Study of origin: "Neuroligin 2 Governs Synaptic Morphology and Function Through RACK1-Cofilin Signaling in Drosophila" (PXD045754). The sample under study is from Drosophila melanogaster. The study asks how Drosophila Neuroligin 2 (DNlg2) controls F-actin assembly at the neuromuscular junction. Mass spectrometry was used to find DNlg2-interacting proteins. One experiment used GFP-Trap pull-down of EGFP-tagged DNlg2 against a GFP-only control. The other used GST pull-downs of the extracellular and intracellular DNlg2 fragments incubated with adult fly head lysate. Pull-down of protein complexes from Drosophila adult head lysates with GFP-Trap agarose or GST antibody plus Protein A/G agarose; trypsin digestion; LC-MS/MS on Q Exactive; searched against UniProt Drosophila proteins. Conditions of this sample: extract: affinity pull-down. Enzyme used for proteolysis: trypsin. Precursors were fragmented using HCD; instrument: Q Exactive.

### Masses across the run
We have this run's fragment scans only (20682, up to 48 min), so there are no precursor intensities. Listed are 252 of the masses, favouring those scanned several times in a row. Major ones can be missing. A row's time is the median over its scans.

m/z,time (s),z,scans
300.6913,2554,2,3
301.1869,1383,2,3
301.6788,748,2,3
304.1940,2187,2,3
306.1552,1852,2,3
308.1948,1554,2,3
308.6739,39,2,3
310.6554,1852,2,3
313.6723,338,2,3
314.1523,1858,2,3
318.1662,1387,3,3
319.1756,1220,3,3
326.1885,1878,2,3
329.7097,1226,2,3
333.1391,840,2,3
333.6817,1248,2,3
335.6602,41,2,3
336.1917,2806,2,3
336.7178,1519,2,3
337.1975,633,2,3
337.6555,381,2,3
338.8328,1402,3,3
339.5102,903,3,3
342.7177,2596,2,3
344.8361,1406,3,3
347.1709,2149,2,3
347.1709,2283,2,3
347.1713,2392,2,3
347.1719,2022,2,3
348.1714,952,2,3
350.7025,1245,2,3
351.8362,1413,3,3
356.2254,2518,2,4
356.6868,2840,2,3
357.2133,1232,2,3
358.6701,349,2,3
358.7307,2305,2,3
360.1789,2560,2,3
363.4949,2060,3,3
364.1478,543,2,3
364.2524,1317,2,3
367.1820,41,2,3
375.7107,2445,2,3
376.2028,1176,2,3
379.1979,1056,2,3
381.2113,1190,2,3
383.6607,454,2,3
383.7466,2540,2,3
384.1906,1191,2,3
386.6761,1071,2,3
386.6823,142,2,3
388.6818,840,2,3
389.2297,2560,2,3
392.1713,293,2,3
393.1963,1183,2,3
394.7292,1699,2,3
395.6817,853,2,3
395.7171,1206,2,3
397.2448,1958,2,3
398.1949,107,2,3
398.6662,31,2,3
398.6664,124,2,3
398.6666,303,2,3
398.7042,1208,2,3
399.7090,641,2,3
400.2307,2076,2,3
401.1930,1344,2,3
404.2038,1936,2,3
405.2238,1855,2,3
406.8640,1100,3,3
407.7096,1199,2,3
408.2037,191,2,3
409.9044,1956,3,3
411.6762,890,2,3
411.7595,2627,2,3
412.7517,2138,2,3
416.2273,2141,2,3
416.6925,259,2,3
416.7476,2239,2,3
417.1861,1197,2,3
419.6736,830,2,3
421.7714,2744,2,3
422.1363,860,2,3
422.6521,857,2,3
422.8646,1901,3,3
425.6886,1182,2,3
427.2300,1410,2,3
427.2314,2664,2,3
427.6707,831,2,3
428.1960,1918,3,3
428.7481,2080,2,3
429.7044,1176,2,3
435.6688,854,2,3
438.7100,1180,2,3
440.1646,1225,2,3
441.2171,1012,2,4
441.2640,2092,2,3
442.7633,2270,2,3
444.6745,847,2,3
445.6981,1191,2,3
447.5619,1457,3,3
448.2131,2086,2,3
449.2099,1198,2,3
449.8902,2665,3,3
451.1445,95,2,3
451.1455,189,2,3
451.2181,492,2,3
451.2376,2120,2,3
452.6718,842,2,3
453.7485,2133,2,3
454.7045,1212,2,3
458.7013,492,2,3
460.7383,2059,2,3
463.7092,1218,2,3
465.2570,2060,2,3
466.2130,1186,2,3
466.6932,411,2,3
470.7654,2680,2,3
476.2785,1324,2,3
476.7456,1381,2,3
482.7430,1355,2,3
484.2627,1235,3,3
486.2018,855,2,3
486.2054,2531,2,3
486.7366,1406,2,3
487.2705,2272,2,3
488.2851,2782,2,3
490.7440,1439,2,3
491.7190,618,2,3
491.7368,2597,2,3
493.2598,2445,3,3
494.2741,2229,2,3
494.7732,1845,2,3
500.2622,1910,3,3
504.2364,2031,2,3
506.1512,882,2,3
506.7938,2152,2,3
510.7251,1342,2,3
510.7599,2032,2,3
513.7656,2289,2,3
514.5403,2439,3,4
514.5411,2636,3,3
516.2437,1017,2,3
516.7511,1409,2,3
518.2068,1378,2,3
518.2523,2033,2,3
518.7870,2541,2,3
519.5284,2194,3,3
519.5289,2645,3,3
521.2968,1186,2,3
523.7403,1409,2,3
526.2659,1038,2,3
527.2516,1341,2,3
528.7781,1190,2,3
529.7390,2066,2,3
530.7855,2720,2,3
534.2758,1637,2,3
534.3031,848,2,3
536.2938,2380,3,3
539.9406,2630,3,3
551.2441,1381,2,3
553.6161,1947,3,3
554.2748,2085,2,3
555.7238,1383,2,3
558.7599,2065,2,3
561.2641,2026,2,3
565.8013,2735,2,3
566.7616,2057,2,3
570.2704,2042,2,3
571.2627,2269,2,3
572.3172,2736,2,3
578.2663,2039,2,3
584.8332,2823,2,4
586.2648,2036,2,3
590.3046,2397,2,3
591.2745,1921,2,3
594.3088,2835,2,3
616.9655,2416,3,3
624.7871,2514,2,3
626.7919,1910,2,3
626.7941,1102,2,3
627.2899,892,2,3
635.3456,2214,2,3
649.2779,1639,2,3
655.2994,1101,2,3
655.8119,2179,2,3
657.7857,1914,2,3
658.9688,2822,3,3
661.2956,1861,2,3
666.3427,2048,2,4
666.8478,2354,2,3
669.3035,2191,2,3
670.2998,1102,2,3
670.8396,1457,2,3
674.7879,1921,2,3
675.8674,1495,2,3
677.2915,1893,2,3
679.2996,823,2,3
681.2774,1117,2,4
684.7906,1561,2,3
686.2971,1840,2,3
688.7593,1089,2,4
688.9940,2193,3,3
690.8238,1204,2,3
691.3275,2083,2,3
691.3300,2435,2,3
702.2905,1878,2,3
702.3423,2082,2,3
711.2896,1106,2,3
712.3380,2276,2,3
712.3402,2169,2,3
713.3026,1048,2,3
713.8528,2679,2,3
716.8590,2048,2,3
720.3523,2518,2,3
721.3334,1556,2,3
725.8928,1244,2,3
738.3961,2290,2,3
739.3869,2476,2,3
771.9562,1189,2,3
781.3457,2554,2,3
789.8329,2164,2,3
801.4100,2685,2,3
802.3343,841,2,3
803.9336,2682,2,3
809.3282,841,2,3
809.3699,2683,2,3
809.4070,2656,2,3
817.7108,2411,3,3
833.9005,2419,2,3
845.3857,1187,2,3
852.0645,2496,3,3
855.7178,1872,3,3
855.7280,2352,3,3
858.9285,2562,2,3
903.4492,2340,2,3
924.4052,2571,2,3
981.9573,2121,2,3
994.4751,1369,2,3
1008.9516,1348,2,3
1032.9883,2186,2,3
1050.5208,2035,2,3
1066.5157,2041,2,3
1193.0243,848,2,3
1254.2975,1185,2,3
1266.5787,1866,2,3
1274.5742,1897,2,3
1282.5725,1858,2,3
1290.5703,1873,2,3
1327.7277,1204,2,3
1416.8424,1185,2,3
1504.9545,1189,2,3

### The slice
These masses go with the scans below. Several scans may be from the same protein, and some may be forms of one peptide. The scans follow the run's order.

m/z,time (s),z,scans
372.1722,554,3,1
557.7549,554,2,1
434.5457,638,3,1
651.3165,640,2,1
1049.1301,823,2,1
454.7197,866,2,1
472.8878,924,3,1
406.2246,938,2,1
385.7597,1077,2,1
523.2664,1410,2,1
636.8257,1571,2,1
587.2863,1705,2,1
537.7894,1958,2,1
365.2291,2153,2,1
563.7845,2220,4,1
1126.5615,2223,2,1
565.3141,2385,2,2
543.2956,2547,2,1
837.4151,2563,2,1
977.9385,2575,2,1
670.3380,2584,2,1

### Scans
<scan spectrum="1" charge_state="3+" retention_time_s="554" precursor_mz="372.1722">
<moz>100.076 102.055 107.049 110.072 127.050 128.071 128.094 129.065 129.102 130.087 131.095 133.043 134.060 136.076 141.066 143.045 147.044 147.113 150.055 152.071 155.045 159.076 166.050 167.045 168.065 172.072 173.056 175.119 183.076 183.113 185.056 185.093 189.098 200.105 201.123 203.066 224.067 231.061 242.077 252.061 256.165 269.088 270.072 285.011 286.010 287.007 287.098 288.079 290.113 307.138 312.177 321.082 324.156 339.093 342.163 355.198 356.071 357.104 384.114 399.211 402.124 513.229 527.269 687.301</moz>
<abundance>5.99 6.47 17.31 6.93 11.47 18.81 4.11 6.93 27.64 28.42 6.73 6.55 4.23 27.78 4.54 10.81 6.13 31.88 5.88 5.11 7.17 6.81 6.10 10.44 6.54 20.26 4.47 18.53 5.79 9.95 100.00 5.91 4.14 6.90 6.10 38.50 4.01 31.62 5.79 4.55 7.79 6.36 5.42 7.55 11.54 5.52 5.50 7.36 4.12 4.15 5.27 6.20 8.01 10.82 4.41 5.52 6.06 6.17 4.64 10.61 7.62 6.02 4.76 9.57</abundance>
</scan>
Labelled peaks: 102.06 (immonium E), 110.07 (immonium H), 133.04 (immonium C(cam)), 175.12 (y1), 183.08 (b2-NH3), 200.11 (b2), 312.18 (y2), 399.21 (y3), 513.23 (y8-H2O++), 527.27 (y4), 687.30 (y5)
Best match: AQVEC[Carbamidomethyl]QSHR
Assignment confidence: high
Source protein: Proteasome subunit alpha type-7-1 (Prosalpha4, P22769)

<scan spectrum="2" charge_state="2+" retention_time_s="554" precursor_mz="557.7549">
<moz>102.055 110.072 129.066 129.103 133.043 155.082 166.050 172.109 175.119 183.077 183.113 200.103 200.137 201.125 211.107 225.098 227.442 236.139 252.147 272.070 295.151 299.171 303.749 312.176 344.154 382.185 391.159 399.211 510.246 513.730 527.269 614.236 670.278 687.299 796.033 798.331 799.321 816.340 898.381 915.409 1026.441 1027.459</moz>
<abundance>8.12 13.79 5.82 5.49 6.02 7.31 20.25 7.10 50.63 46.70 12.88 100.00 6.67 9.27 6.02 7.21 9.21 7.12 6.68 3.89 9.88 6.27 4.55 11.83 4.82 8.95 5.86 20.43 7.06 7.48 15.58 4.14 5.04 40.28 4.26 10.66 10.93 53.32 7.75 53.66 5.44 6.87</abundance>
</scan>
The same neutral mass as scan 1, in a different charge state and at about the same time. Recurring here: scan 1's b2, y1, y2, y3, y4 and y5.
Labelled peaks: 102.06 (immonium E), 110.07 (immonium H), 133.04 (immonium C(cam)), 172.11 (a2), 175.12 (y1), 183.08 (b2-NH3), 200.10 (b2), 225.10 (internal-SH), 295.15 (y2-NH3), 299.17 (b3), 312.18 (y2), 344.15 (y5++), 382.19 (y3-NH3), 399.21 (y3), 510.25 (y4-NH3), 513.73 (y8-NH3++), 527.27 (y4), 670.28 (y5-NH3), 687.30 (y5), 798.33 (y6-H2O), 799.32 (y6-NH3), 816.34 (y6), 898.38 (y7-NH3), 915.41 (y7), 1026.44 (y8-NH3)
Best match: AQVEC[Carbamidomethyl]QSHR
Assignment confidence: very high
Source protein: Proteasome subunit alpha type-7-1 (Prosalpha4, P22769)

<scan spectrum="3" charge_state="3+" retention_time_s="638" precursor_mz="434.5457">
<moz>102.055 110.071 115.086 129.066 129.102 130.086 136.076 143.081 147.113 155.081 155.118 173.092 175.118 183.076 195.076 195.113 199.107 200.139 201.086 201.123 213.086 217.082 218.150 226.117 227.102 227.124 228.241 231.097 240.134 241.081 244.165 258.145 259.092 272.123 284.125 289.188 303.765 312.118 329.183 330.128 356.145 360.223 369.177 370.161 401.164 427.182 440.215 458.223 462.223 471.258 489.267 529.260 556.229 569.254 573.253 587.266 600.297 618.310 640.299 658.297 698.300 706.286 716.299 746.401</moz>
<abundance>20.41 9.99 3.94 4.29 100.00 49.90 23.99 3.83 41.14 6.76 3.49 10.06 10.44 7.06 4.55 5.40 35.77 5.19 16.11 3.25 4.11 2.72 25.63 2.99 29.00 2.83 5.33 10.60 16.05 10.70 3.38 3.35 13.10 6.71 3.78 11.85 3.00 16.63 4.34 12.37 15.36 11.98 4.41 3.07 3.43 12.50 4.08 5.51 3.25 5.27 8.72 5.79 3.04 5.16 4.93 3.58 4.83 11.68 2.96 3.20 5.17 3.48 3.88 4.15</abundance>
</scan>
Labelled peaks: 102.06 (immonium E), 115.09 (internal-AA-CO), 129.10 (y1-H2O), 130.09 (y1-NH3), 143.08 (internal-AA), 147.11 (y1), 173.09 (internal-EA-CO), 183.08 (internal-EA-H2O), 199.11 (a2), 200.14 (y2-H2O), 201.09 (internal-EA), 201.12 (y2-NH3), 218.15 (y2), 227.10 (b2), 231.10 (internal-EE-CO), 240.13 (internal-EK-H2O), 241.08 (internal-EE-H2O), 258.15 (internal-EK), 259.09 (internal-EE), 272.12 (internal-EAA), 289.19 (y3), 312.12 (internal-EEA-H2O), 329.18 (internal-AEK), 330.13 (internal-EEA), 356.15 (b3), 360.22 (y4), 401.16 (internal-EEAA), 427.18 (b4), 458.22 (internal-EAEK), 471.26 (y5-H2O), 489.27 (y5), 529.26 (y10-H2O++), 556.23 (b5), 569.25 (b11-H2O++), 600.30 (y6-H2O), 618.31 (y6), 746.40 (y7)
Best match: PEEAEKEEAAAK
Assignment confidence: very high
Source protein: Small ribosomal subunit protein uS2 (sta, P38979)

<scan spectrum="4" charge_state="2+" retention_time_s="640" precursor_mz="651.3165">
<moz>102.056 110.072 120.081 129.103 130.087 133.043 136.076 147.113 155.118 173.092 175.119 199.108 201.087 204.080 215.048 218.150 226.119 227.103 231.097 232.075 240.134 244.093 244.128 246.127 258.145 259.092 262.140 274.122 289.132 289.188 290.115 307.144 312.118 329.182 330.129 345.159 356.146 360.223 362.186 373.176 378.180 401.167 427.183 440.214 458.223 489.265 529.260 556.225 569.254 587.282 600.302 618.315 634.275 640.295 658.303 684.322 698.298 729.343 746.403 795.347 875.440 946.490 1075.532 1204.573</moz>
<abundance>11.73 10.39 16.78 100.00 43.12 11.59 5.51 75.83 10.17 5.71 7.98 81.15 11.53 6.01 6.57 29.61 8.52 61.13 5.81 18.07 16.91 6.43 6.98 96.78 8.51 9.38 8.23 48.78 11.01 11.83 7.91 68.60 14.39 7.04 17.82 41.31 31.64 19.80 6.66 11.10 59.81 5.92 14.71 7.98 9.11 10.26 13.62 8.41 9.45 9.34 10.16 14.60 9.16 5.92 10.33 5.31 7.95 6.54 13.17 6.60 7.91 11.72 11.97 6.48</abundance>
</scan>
Same neutral mass as scan 3, at another charge and at about the same time. The peaks in common include scan 3's b5, y1, y2, y3, y4, y5, y6 and y7.
Labelled peaks: 102.06 (immonium E), 129.10 (y1-H2O), 130.09 (y1-NH3), 147.11 (y1), 199.11 (a2), 218.15 (y2), 227.10 (b2), 289.19 (y3), 312.12 (internal-EEA-H2O), 329.18 (internal-AEK), 330.13 (internal-EEA), 356.15 (b3), 360.22 (y4), 401.17 (internal-EEAA), 427.18 (b4), 458.22 (internal-EAEK), 489.27 (y5), 529.26 (y10-H2O++), 556.23 (b5), 569.25 (b11-H2O++), 600.30 (y6-H2O), 618.32 (y6), 684.32 (b6), 746.40 (y7), 795.35 (b7-H2O), 875.44 (y8), 946.49 (y9), 1075.53 (y10), 1204.57 (y11)
Best match: PEEAEKEEAAAK
Assignment confidence: very high
Source protein: Small ribosomal subunit protein uS2 (sta, P38979)

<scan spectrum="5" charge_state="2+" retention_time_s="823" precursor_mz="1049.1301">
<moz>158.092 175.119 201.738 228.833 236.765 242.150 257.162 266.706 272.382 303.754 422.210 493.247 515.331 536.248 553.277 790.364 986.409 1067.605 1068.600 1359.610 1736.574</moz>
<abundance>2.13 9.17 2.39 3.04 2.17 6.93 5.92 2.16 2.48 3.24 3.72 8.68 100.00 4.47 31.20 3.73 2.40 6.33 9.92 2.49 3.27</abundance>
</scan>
Labelled peaks: none made
Best match: not identified

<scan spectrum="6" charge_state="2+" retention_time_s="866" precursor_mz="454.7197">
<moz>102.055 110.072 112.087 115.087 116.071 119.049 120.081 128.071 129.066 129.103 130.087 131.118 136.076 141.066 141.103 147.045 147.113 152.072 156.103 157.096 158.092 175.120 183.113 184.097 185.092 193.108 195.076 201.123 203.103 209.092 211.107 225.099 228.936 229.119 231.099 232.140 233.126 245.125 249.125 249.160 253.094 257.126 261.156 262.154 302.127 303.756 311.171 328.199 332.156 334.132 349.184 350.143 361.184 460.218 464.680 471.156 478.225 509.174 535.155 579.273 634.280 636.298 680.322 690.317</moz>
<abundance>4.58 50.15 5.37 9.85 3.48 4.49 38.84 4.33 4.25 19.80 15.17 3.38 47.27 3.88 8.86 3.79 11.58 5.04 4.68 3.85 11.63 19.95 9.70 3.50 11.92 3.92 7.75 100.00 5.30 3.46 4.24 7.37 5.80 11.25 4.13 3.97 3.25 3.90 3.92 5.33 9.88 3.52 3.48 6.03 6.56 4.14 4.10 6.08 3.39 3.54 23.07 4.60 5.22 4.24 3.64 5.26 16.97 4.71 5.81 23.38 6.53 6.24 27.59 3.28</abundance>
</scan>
Labelled peaks: 102.06 (immonium E), 112.09 (immonium R-NH3), 158.09 (y1-NH3), 175.12 (y1), 201.12 (a2), 211.11 (b2-H2O), 229.12 (b2), 231.10 (y4-NH3++), 245.13 (y2-NH3), 262.15 (y2), 332.16 (y3-NH3), 349.18 (y3), 460.22 (y4-H2O), 478.23 (y4), 579.27 (y5), 680.32 (y6)
Best match: DLTTESSR
Assignment confidence: very high
Source protein: ALG-2 interacting protein X (ALiX, Q9VB05)

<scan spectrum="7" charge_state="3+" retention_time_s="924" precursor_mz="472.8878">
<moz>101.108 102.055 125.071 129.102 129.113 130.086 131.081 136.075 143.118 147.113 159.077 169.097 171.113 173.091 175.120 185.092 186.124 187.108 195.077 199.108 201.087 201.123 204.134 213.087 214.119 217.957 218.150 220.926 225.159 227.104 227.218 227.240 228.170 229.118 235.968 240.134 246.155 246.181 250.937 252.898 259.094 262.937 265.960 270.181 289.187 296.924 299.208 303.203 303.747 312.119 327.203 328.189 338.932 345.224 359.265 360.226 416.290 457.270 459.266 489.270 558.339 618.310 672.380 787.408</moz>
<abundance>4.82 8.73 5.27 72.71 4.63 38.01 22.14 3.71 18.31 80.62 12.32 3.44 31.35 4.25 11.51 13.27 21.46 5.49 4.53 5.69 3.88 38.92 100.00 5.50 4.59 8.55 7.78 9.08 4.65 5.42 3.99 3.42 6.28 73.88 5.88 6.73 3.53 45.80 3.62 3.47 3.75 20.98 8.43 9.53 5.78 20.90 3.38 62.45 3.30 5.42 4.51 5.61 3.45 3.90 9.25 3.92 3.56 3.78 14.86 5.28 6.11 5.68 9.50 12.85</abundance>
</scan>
Compared with scan 4, this peptide measures about 115.02 Da heavier. Shared peaks include scan 4's y1, y2, y3, y4, y5 and y6.
Labelled peaks: 101.11 (immonium K), 102.06 (immonium E), 129.10 (y1-H2O), 130.09 (y1-NH3), 147.11 (y1), 185.09 (a2), 195.08 (b2-H2O), 201.12 (y2-NH3), 213.09 (b2), 214.12 (internal-AAA), 218.15 (y2), 289.19 (y3), 360.23 (y4), 489.27 (y5), 618.31 (y6)
Best match: DPEEAEKEEAAAK
Assignment confidence: very high
Source protein: Small ribosomal subunit protein uS2 (sta, P38979)

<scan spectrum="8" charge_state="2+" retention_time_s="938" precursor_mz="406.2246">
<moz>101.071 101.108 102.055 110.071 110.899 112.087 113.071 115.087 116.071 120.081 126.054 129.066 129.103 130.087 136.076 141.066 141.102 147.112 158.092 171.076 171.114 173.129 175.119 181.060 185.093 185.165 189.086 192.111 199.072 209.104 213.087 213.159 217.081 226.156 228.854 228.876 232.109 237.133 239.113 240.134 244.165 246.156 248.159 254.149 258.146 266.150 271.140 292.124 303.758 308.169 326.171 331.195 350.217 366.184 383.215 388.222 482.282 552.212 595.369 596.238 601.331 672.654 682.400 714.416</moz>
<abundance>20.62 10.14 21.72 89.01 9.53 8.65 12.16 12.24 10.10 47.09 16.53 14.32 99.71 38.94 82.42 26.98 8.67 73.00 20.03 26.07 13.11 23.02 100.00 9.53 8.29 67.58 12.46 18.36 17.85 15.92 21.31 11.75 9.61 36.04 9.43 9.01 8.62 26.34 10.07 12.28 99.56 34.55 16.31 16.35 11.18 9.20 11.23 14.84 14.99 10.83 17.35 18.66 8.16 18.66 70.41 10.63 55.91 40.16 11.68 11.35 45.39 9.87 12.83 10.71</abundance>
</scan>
Labelled peaks: 102.06 (a1), 110.07 (immonium H), 112.09 (immonium R-NH3), 158.09 (y1-NH3), 175.12 (y1), 189.09 (a2), 199.07 (b2-H2O), 217.08 (b2), 246.16 (y2), 350.22 (internal-IVH), 383.22 (y3), 482.28 (y4), 595.37 (y5), 682.40 (y6)
Best match: ESIVHAR
Assignment confidence: very high
Source protein: leucine--tRNA ligase (LeuRS, Q8MRF8)

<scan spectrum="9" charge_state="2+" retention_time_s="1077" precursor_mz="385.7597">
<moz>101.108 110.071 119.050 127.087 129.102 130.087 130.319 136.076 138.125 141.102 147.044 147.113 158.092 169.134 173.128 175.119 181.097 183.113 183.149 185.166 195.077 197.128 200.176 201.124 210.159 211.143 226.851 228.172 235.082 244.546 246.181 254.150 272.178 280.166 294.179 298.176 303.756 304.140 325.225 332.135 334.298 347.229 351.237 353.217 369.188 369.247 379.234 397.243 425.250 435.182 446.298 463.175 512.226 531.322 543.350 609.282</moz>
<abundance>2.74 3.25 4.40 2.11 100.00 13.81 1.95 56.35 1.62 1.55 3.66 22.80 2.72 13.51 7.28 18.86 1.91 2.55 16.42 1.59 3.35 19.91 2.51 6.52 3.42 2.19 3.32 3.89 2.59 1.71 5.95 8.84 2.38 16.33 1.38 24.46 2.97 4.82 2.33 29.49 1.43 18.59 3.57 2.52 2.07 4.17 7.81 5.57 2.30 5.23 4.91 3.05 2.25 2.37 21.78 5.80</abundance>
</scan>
Labelled peaks: 101.11 (a1), 129.10 (y1-H2O), 130.09 (y1-NH3), 147.11 (y1), 200.18 (a2), 210.16 (b2-H2O), 211.14 (b2-NH3), 228.17 (b2), 246.18 (y2), 272.18 (y5++), 280.17 (internal-PVT-H2O), 298.18 (internal-PVT), 325.23 (b3), 347.23 (y3), 397.24 (internal-VPVT), 446.30 (y4), 543.35 (y5)
Best match: KVPVTVK
Assignment confidence: very high
Source protein: HL02234p (Vajk3, Q9V3Z9)

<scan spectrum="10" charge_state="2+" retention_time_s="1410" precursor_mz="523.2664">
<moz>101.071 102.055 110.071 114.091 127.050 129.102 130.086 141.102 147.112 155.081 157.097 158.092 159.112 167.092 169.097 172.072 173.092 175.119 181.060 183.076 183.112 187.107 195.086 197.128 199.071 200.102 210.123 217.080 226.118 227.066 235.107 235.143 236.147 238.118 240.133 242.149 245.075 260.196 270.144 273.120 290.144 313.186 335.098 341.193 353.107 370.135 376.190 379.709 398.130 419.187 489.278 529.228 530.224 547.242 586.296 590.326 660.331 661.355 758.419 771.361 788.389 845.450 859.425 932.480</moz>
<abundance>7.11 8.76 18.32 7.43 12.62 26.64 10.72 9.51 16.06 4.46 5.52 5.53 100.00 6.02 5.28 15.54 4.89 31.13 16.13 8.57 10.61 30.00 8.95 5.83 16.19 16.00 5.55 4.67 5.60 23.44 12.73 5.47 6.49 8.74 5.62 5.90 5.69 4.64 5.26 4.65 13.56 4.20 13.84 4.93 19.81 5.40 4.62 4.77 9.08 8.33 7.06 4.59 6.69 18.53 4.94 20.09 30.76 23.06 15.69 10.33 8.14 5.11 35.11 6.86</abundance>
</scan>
Labelled peaks: 101.07 (immonium Q), 102.06 (immonium E), 158.09 (y1-NH3), 159.11 (a2), 169.10 (b2-H2O), 175.12 (y1), 187.11 (b2), 240.13 (b3-H2O), 273.12 (y2-NH3), 290.14 (y2), 313.19 (internal-AQL), 419.19 (y3), 530.22 (y4-NH3), 547.24 (y4), 660.33 (y5), 771.36 (y6-NH3), 788.39 (y6), 859.43 (y7)
Best match: SVAQLQEDR
Assignment confidence: very high
Source protein: Proteasome subunit alpha type-7-1 (Prosalpha4, P22769)
Another precursor seems to contribute: LSSPATLNSR (2+, m/z 523.29): 489.28 (y4), 590.33 (y5), 758.42 (y7), 845.45 (y8), 932.48 (y9)

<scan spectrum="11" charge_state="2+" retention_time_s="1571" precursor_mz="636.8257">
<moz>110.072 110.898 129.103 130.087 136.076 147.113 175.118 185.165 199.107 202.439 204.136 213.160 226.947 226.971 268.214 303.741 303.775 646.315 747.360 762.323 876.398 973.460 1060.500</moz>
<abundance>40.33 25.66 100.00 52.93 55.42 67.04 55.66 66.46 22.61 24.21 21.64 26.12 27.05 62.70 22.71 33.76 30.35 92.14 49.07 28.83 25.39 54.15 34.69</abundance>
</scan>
Labelled peaks: 175.12 (y1), 185.17 (a2), 213.16 (b2), 646.32 (y6), 747.36 (y7), 876.40 (y8), 973.46 (y9), 1060.50 (y10)
Best match: LVSPETPSETGR
Assignment confidence: very high
Source protein: Ubiquitin carboxyl-terminal hydrolase MINDY-3 homolog (mindy3, Q9VWN5)

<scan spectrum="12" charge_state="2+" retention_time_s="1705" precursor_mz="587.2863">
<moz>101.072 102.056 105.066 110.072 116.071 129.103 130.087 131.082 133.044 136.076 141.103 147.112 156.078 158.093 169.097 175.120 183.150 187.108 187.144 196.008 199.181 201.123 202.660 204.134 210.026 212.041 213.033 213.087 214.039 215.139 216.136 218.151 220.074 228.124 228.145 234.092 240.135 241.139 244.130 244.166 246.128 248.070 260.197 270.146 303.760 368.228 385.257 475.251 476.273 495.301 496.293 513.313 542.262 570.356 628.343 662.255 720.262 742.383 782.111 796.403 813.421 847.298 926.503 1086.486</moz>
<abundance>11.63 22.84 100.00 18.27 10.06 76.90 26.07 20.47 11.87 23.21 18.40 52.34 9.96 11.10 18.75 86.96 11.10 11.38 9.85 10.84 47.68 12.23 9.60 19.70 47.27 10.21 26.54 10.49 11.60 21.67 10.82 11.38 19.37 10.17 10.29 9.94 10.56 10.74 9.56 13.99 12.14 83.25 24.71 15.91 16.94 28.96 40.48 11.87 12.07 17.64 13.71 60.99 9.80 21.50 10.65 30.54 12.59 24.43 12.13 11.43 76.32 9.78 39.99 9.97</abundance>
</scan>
Labelled peaks: 101.07 (immonium Q), 133.04 (immonium C(cam)), 158.09 (y1-NH3), 175.12 (y1), 220.07 (a2), 248.07 (b2), 368.23 (y3-NH3), 385.26 (y3), 495.30 (y4-H2O), 496.29 (y4-NH3), 513.31 (y4), 628.34 (y5), 742.38 (y6), 796.40 (y7-NH3), 813.42 (y7), 926.50 (y8)
Best match: SC[Carbamidomethyl]LANDQPIR
Assignment confidence: very high
Source protein: Nidogen (Ndg, A1Z877)

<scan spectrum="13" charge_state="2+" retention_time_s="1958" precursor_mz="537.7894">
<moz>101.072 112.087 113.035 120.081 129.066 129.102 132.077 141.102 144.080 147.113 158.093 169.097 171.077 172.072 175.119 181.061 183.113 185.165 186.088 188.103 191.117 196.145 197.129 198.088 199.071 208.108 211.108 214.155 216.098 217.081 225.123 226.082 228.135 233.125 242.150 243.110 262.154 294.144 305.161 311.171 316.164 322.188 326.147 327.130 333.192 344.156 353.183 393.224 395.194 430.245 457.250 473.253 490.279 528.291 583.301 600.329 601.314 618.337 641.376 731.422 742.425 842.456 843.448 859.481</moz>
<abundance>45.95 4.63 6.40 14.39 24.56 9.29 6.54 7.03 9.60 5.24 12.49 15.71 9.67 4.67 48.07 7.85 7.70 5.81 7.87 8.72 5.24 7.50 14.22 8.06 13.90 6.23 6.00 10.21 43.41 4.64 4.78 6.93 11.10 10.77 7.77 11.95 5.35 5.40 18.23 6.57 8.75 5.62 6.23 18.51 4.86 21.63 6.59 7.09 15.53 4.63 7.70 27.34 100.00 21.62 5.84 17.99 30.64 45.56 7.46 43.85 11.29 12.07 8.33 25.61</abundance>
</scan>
Labelled peaks: 101.07 (immonium Q), 112.09 (immonium R-NH3), 120.08 (immonium F), 141.10 (internal-PA-CO), 158.09 (y1-NH3), 169.10 (internal-PA), 175.12 (y1), 188.10 (a2), 198.09 (b2-H2O), 199.07 (b2-NH3), 214.16 (internal-QI-CO), 216.10 (b2), 242.15 (internal-QI), 243.11 (internal-NQ), 305.16 (y2-NH3), 316.16 (a3), 322.19 (y2), 326.15 (b3-H2O), 327.13 (b3-NH3), 344.16 (b3), 393.22 (y3), 430.25 (y7++), 473.25 (y4-NH3), 490.28 (y4), 601.31 (y5-NH3), 618.34 (y5), 731.42 (y6), 842.46 (y7-NH3), 859.48 (y7)
Best match: TNQIQPAFR
Assignment confidence: very high
Source protein: Small ribosomal subunit protein uS2 (sta, P38979)

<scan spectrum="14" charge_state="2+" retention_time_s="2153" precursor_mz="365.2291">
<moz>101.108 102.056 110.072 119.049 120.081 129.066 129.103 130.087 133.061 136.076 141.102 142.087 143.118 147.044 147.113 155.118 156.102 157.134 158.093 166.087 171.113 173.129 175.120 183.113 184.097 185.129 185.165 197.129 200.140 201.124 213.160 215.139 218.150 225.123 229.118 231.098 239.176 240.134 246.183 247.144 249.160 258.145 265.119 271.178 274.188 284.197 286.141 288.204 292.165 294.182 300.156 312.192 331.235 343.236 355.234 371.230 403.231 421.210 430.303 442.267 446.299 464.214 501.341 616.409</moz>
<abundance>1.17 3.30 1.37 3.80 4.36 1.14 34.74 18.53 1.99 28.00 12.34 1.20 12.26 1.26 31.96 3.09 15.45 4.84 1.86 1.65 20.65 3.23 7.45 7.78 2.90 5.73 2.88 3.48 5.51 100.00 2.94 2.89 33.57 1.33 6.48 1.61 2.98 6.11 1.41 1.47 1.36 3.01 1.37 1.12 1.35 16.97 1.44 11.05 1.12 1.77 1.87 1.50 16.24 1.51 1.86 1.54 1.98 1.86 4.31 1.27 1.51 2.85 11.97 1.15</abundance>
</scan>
Labelled peaks: 101.11 (immonium K), 129.10 (y1-H2O), 130.09 (y1-NH3), 143.12 (internal-AV-CO), 147.11 (y1), 157.13 (internal-IA-CO), 171.11 (internal-AV), 185.13 (internal-IA), 185.17 (internal-VL-CO), 200.14 (y2-H2O), 201.12 (a2), 213.16 (internal-VL), 218.15 (y2), 229.12 (b2), 284.20 (internal-IAV), 300.16 (b3), 331.24 (y3), 355.23 (internal-AVLA), 430.30 (y4), 501.34 (y5)
Best match: DIAVLAK
Assignment confidence: moderate
Source protein: C-1-tetrahydrofolate synthase, cytoplasmic (pug, O96553), if the peptide is right

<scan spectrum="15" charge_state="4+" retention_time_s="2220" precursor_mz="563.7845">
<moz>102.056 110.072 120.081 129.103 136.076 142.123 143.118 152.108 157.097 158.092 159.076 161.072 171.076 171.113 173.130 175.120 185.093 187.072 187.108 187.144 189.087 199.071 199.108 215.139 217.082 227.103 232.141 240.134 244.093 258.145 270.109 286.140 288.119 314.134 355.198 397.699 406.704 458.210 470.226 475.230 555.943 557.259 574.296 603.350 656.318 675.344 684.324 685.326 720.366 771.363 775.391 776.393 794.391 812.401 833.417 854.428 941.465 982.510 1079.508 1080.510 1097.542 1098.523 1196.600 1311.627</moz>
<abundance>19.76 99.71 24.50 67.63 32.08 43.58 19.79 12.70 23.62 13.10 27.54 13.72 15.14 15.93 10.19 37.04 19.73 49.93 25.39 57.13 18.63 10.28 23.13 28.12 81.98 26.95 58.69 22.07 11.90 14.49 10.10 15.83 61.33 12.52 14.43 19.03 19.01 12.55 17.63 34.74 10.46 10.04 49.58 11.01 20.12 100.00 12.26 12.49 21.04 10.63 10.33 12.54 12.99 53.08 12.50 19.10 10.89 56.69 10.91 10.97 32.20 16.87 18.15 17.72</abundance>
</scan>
Labelled peaks: 102.06 (immonium E), 110.07 (immonium H), 143.12 (internal-AV-CO), 157.10 (internal-SP-CO), 158.09 (y1-NH3), 159.08 (internal-DA-CO), 171.11 (internal-AV), 175.12 (y1), 185.09 (internal-SP), 187.07 (internal-DA), 187.11 (internal-VS), 187.14 (a2), 189.09 (internal-TD-CO), 199.07 (internal-TD-H2O), 199.11 (internal-PE-CO), 215.14 (b2), 217.08 (internal-TD), 227.10 (internal-PE), 232.14 (y2), 240.13 (internal-EK-H2O), 244.09 (internal-NE), 258.15 (internal-EK), 270.11 (internal-TDA-H2O), 286.14 (internal-DAV), 288.12 (internal-TDA), 314.13 (internal-SPE), 355.20 (internal-PEK), 397.70 (y7-H2O++), 406.70 (y7++), 470.23 (internal-PEKD), 475.23 (y4), 555.94 (y15+++), 557.26 (y5-NH3), 574.30 (y5), 656.32 (y12++), 675.34 (y6), 684.32 (internal-PEKDVD), 720.37 (y13++), 794.39 (y7-H2O), 812.40 (y7), 833.42 (y15++), 982.51 (y9), 1079.51 (y10-H2O), 1080.51 (y10-NH3), 1097.54 (y10), 1196.60 (y11), 1311.63 (y12)
Best match: ITDAVSPEKDVDGLHTVNEGR
Assignment confidence: very high
Source protein: C-1-tetrahydrofolate synthase, cytoplasmic (pug, O96553)

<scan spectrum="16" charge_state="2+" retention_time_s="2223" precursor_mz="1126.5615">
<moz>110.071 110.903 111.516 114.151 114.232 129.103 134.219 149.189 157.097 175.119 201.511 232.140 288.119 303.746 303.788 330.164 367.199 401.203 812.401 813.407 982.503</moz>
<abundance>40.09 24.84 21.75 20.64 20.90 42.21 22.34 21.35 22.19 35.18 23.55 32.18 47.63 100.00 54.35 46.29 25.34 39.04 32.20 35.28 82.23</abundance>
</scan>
The same neutral mass as scan 15, at another charge and at about the same time. The peaks in common include that scan's y1, y2, y7 and y9.
Labelled peaks: 110.07 (immonium H), 175.12 (y1), 232.14 (y2), 288.12 (internal-TDA), 330.16 (b3), 401.20 (b4), 812.40 (y7), 813.41 (b8), 982.50 (y9)
Best match: ITDAVSPEKDVDGLHTVNEGR
Assignment confidence: high
Source protein: C-1-tetrahydrofolate synthase, cytoplasmic (pug, O96553)

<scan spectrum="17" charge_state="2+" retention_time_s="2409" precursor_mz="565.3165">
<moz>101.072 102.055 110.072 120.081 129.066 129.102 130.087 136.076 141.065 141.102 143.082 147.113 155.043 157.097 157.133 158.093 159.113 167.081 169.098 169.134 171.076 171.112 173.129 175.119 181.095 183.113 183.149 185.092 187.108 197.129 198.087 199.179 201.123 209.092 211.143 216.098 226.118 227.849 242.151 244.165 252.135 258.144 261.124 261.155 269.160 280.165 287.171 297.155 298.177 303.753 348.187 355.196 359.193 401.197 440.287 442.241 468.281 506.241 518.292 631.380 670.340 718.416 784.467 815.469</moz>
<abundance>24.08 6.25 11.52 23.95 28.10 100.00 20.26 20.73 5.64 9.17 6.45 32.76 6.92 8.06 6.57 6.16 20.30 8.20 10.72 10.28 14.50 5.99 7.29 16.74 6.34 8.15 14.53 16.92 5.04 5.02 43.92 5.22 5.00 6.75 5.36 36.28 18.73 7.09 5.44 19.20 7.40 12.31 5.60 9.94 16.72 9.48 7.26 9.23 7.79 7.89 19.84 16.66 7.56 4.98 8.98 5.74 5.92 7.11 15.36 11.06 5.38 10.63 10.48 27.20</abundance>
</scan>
Labelled peaks: 101.07 (a2), 129.07 (b2), 129.10 (y1-H2O), 130.09 (y1-NH3), 147.11 (y1), 198.09 (b3-H2O), 216.10 (b3), 258.14 (internal-ASV), 261.16 (y2), 280.17 (internal-PSL-H2O), 297.16 (b4-H2O), 298.18 (internal-PSL), 348.19 (y3), 355.20 (internal-ASVP), 468.28 (internal-PSLGL), 518.29 (y5), 631.38 (y6), 718.42 (y7), 815.47 (y8)
Best match: GASVPSLGLSNK
Assignment confidence: very high
Source protein: Elongator complex protein 2 (Elp2, Q7K4B3)

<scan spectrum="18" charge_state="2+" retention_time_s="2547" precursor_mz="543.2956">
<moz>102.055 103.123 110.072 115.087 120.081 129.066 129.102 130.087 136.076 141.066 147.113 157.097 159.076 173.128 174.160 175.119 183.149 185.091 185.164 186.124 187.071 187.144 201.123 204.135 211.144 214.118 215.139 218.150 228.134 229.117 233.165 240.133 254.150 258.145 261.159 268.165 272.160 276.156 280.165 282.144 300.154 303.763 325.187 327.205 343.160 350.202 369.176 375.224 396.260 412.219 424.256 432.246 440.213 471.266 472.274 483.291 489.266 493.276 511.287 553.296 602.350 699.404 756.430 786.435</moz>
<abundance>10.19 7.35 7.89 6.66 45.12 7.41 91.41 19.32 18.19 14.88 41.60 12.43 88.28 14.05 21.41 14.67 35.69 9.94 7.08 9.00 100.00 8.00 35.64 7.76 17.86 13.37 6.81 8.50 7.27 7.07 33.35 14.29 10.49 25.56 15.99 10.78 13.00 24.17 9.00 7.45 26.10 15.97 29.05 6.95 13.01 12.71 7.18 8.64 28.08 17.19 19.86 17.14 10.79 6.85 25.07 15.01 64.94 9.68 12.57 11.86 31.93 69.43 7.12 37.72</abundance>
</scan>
Labelled peaks: 102.06 (immonium E), 129.10 (y1-H2O), 130.09 (y1-NH3), 147.11 (y1), 157.10 (internal-GV), 159.08 (a2), 173.13 (internal-LS-CO), 183.15 (internal-PL-CO), 185.09 (internal-SP), 187.07 (b2), 201.12 (internal-LS), 211.14 (internal-PL), 214.12 (internal-GGV), 228.13 (internal-LGG), 229.12 (internal-VE), 258.15 (y2-H2O), 268.17 (internal-PLG), 272.16 (a3), 276.16 (y2), 282.14 (b3-H2O), 300.15 (b3), 325.19 (internal-PLGG), 327.21 (internal-LGGV), 343.16 (internal-GGVE), 350.20 (y7++), 369.18 (b4-H2O), 375.22 (y3), 424.26 (internal-PLGGV), 432.25 (y4), 489.27 (y5), 553.30 (internal-PLGGVE), 602.35 (y6), 699.40 (y7), 786.44 (y8)
Best match: DALSPLGGVEK
Assignment confidence: very high
Source protein: Uncharacterized protein, isoform C (CG11625, A0A0B4KGY8)

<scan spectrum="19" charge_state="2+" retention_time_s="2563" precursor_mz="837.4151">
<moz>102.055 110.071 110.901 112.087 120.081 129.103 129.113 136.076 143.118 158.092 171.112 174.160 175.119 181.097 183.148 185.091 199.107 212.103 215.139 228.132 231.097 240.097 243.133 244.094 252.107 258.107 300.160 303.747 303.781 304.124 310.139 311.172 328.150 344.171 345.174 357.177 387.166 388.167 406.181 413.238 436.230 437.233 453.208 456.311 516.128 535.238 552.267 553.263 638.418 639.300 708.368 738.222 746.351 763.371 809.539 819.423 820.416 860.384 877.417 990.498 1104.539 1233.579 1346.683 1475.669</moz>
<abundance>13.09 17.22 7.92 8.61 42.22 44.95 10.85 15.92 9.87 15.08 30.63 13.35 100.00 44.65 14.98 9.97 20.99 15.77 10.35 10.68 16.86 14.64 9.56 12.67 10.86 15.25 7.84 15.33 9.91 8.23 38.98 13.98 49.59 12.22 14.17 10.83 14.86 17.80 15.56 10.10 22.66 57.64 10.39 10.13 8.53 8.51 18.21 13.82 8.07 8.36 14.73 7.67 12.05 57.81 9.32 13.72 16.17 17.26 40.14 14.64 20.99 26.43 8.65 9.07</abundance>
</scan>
Labelled peaks: 102.06 (immonium E), 112.09 (immonium R-NH3), 129.11 (immonium R), 136.08 (immonium Y), 158.09 (y1-NH3), 171.11 (a2), 175.12 (y1), 181.10 (b2-H2O), 199.11 (b2), 212.10 (internal-NP), 215.14 (internal-EI-CO), 228.13 (internal-NI), 231.10 (internal-TE), 243.13 (internal-EI), 244.09 (internal-EN), 310.14 (b3-H2O), 311.17 (internal-PNV), 328.15 (b3), 357.18 (internal-IEN), 453.21 (y3), 746.35 (y6-NH3), 763.37 (y6), 860.38 (y7-NH3), 877.42 (y7), 990.50 (y8), 1104.54 (y9), 1233.58 (y10)
Best match: PTEIENINPNVYDR
Assignment confidence: high
Source protein: MIP18 family protein galla-2 (galla-2, Q9VTC4)

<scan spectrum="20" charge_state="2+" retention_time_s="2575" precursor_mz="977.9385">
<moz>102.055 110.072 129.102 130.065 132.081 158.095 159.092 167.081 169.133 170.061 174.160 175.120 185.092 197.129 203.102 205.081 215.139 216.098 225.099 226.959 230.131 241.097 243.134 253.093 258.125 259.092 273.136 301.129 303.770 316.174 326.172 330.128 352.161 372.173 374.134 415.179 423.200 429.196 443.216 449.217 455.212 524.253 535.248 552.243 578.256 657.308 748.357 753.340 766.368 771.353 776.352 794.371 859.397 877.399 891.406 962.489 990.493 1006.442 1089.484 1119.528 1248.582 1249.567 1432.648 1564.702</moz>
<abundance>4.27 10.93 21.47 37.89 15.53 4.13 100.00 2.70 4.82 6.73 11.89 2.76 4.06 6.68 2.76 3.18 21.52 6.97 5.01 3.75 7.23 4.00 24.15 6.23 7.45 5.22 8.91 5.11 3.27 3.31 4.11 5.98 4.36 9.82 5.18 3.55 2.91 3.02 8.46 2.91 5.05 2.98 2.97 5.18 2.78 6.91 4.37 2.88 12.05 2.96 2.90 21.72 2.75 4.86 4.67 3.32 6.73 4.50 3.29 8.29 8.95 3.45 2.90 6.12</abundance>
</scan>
Labelled peaks: 102.06 (immonium E), 110.07 (immonium H), 159.09 (immonium W), 169.13 (internal-PV-CO), 185.09 (internal-TT-H2O), 197.13 (internal-PV), 203.10 (internal-TT), 205.08 (y2), 215.14 (a2), 216.10 (internal-TN), 225.10 (internal-DH-CO), 243.13 (b2), 253.09 (internal-DH), 258.13 (internal-WA), 259.09 (internal-EE), 273.14 (internal-NW-CO), 301.13 (internal-NW), 326.17 (internal-PVE), 330.13 (internal-EEA), 352.16 (internal-VDH), 372.17 (b3), 415.18 (internal-EAVD), 423.20 (internal-AVDH), 429.20 (internal-EEAV), 443.22 (b4), 449.22 (internal-VDHP), 455.21 (internal-PVEE), 657.31 (b6), 766.37 (a7), 776.35 (b7-H2O), 794.37 (b7), 891.41 (b8), 962.49 (a9), 990.49 (b9), 1119.53 (b10), 1248.58 (b11), 1432.65 (b13-H2O), 1564.70 (b14)
Best match: IEEAVDHPVEETTNWAD
Assignment confidence: very high
Source protein: Small ribosomal subunit protein uS2 (sta, P38979)

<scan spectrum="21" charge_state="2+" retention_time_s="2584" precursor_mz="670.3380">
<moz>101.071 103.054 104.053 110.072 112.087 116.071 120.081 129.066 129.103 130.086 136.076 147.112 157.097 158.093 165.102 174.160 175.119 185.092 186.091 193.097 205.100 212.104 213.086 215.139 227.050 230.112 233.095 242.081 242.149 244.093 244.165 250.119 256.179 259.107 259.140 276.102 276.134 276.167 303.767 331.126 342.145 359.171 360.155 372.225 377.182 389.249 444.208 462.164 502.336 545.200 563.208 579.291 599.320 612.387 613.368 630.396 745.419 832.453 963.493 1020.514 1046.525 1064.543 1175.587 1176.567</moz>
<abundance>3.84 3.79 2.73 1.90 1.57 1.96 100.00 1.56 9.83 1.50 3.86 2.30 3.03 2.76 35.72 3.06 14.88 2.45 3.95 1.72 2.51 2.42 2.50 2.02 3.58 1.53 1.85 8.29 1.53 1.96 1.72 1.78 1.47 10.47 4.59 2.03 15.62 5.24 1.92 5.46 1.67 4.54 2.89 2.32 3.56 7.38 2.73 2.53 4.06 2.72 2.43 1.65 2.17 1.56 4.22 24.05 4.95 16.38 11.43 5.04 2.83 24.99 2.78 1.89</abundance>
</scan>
Labelled peaks: 101.07 (immonium Q), 104.05 (immonium M), 112.09 (immonium R-NH3), 120.08 (immonium F), 158.09 (y1-NH3), 175.12 (y1), 205.10 (internal-TM-CO), 212.10 (internal-QT-H2O), 215.14 (internal-IT), 230.11 (internal-QT), 233.10 (internal-TM), 242.15 (internal-QI), 244.09 (internal-DQ), 259.11 (b2-NH3), 259.14 (y2-NH3), 276.13 (b2), 276.17 (y2), 331.13 (internal-SDQ), 359.17 (b3-H2O), 360.16 (b3-NH3), 372.23 (y3-NH3), 377.18 (b3), 389.25 (y3), 444.21 (internal-SDQI), 462.16 (internal-MSDQ), 502.34 (y4), 612.39 (y5-H2O), 613.37 (y5-NH3), 630.40 (y5), 745.42 (y6), 832.45 (y7), 963.49 (y8), 1046.53 (y9-H2O), 1064.54 (y9)
Best match: FQTMSDQIITR
Assignment confidence: very high
Source protein: Heat shock factor-binding protein 1 (BcDNA:RE36920, Q9VK90)

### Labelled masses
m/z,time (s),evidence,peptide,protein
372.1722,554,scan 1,AQVEC[Carbamidomethyl]QSHR,Prosalpha4
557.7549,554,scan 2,AQVEC[Carbamidomethyl]QSHR,Prosalpha4
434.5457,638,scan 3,PEEAEKEEAAAK,sta
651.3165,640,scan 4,PEEAEKEEAAAK,sta
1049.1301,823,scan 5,no label,-
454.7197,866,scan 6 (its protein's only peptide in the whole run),DLTTESSR,ALiX (rests on one peptide)
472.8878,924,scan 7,DPEEAEKEEAAAK,sta
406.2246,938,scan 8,ESIVHAR,LeuRS
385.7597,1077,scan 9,KVPVTVK,Vajk3
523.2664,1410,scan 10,SVAQLQEDR,Prosalpha4
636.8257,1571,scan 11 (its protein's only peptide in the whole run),LVSPETPSETGR,mindy3 (rests on one peptide)
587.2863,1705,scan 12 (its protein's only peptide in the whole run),SC[Carbamidomethyl]LANDQPIR,Ndg (rests on one peptide)
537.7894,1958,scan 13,TNQIQPAFR,sta
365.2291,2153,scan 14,DIAVLAK (uncertain),"pug, if the peptide is right"
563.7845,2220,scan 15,ITDAVSPEKDVDGLHTVNEGR,pug
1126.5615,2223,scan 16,ITDAVSPEKDVDGLHTVNEGR,pug
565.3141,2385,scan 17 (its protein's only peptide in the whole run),GASVPSLGLSNK,Elp2 (rests on one peptide)
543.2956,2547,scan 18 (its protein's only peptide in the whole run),DALSPLGGVEK,"Uncharacterized protein, isoform C (A0A0B4KGY8) (rests on one peptide)"
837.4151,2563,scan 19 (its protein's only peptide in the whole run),PTEIENINPNVYDR,galla-2 (rests on one peptide)
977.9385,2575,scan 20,IEEAVDHPVEETTNWAD,sta
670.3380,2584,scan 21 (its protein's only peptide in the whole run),FQTMSDQIITR,Heat shock factor-binding protein 1 (Q9VK90) (rests on one peptide)

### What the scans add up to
- Scans 1, 2 and 10: 2 peptides of Proteasome subunit alpha type-7-1 (Prosalpha4, P22769). These scans cover residues 51-59 and 89-97 of its 249 residues.
- Scans 3, 4, 7, 13 and 20: 4 peptides of Small ribosomal subunit protein uS2 (sta, P38979). These scans cover residues 109-117, 206-218 and 226-242 of its 270 residues.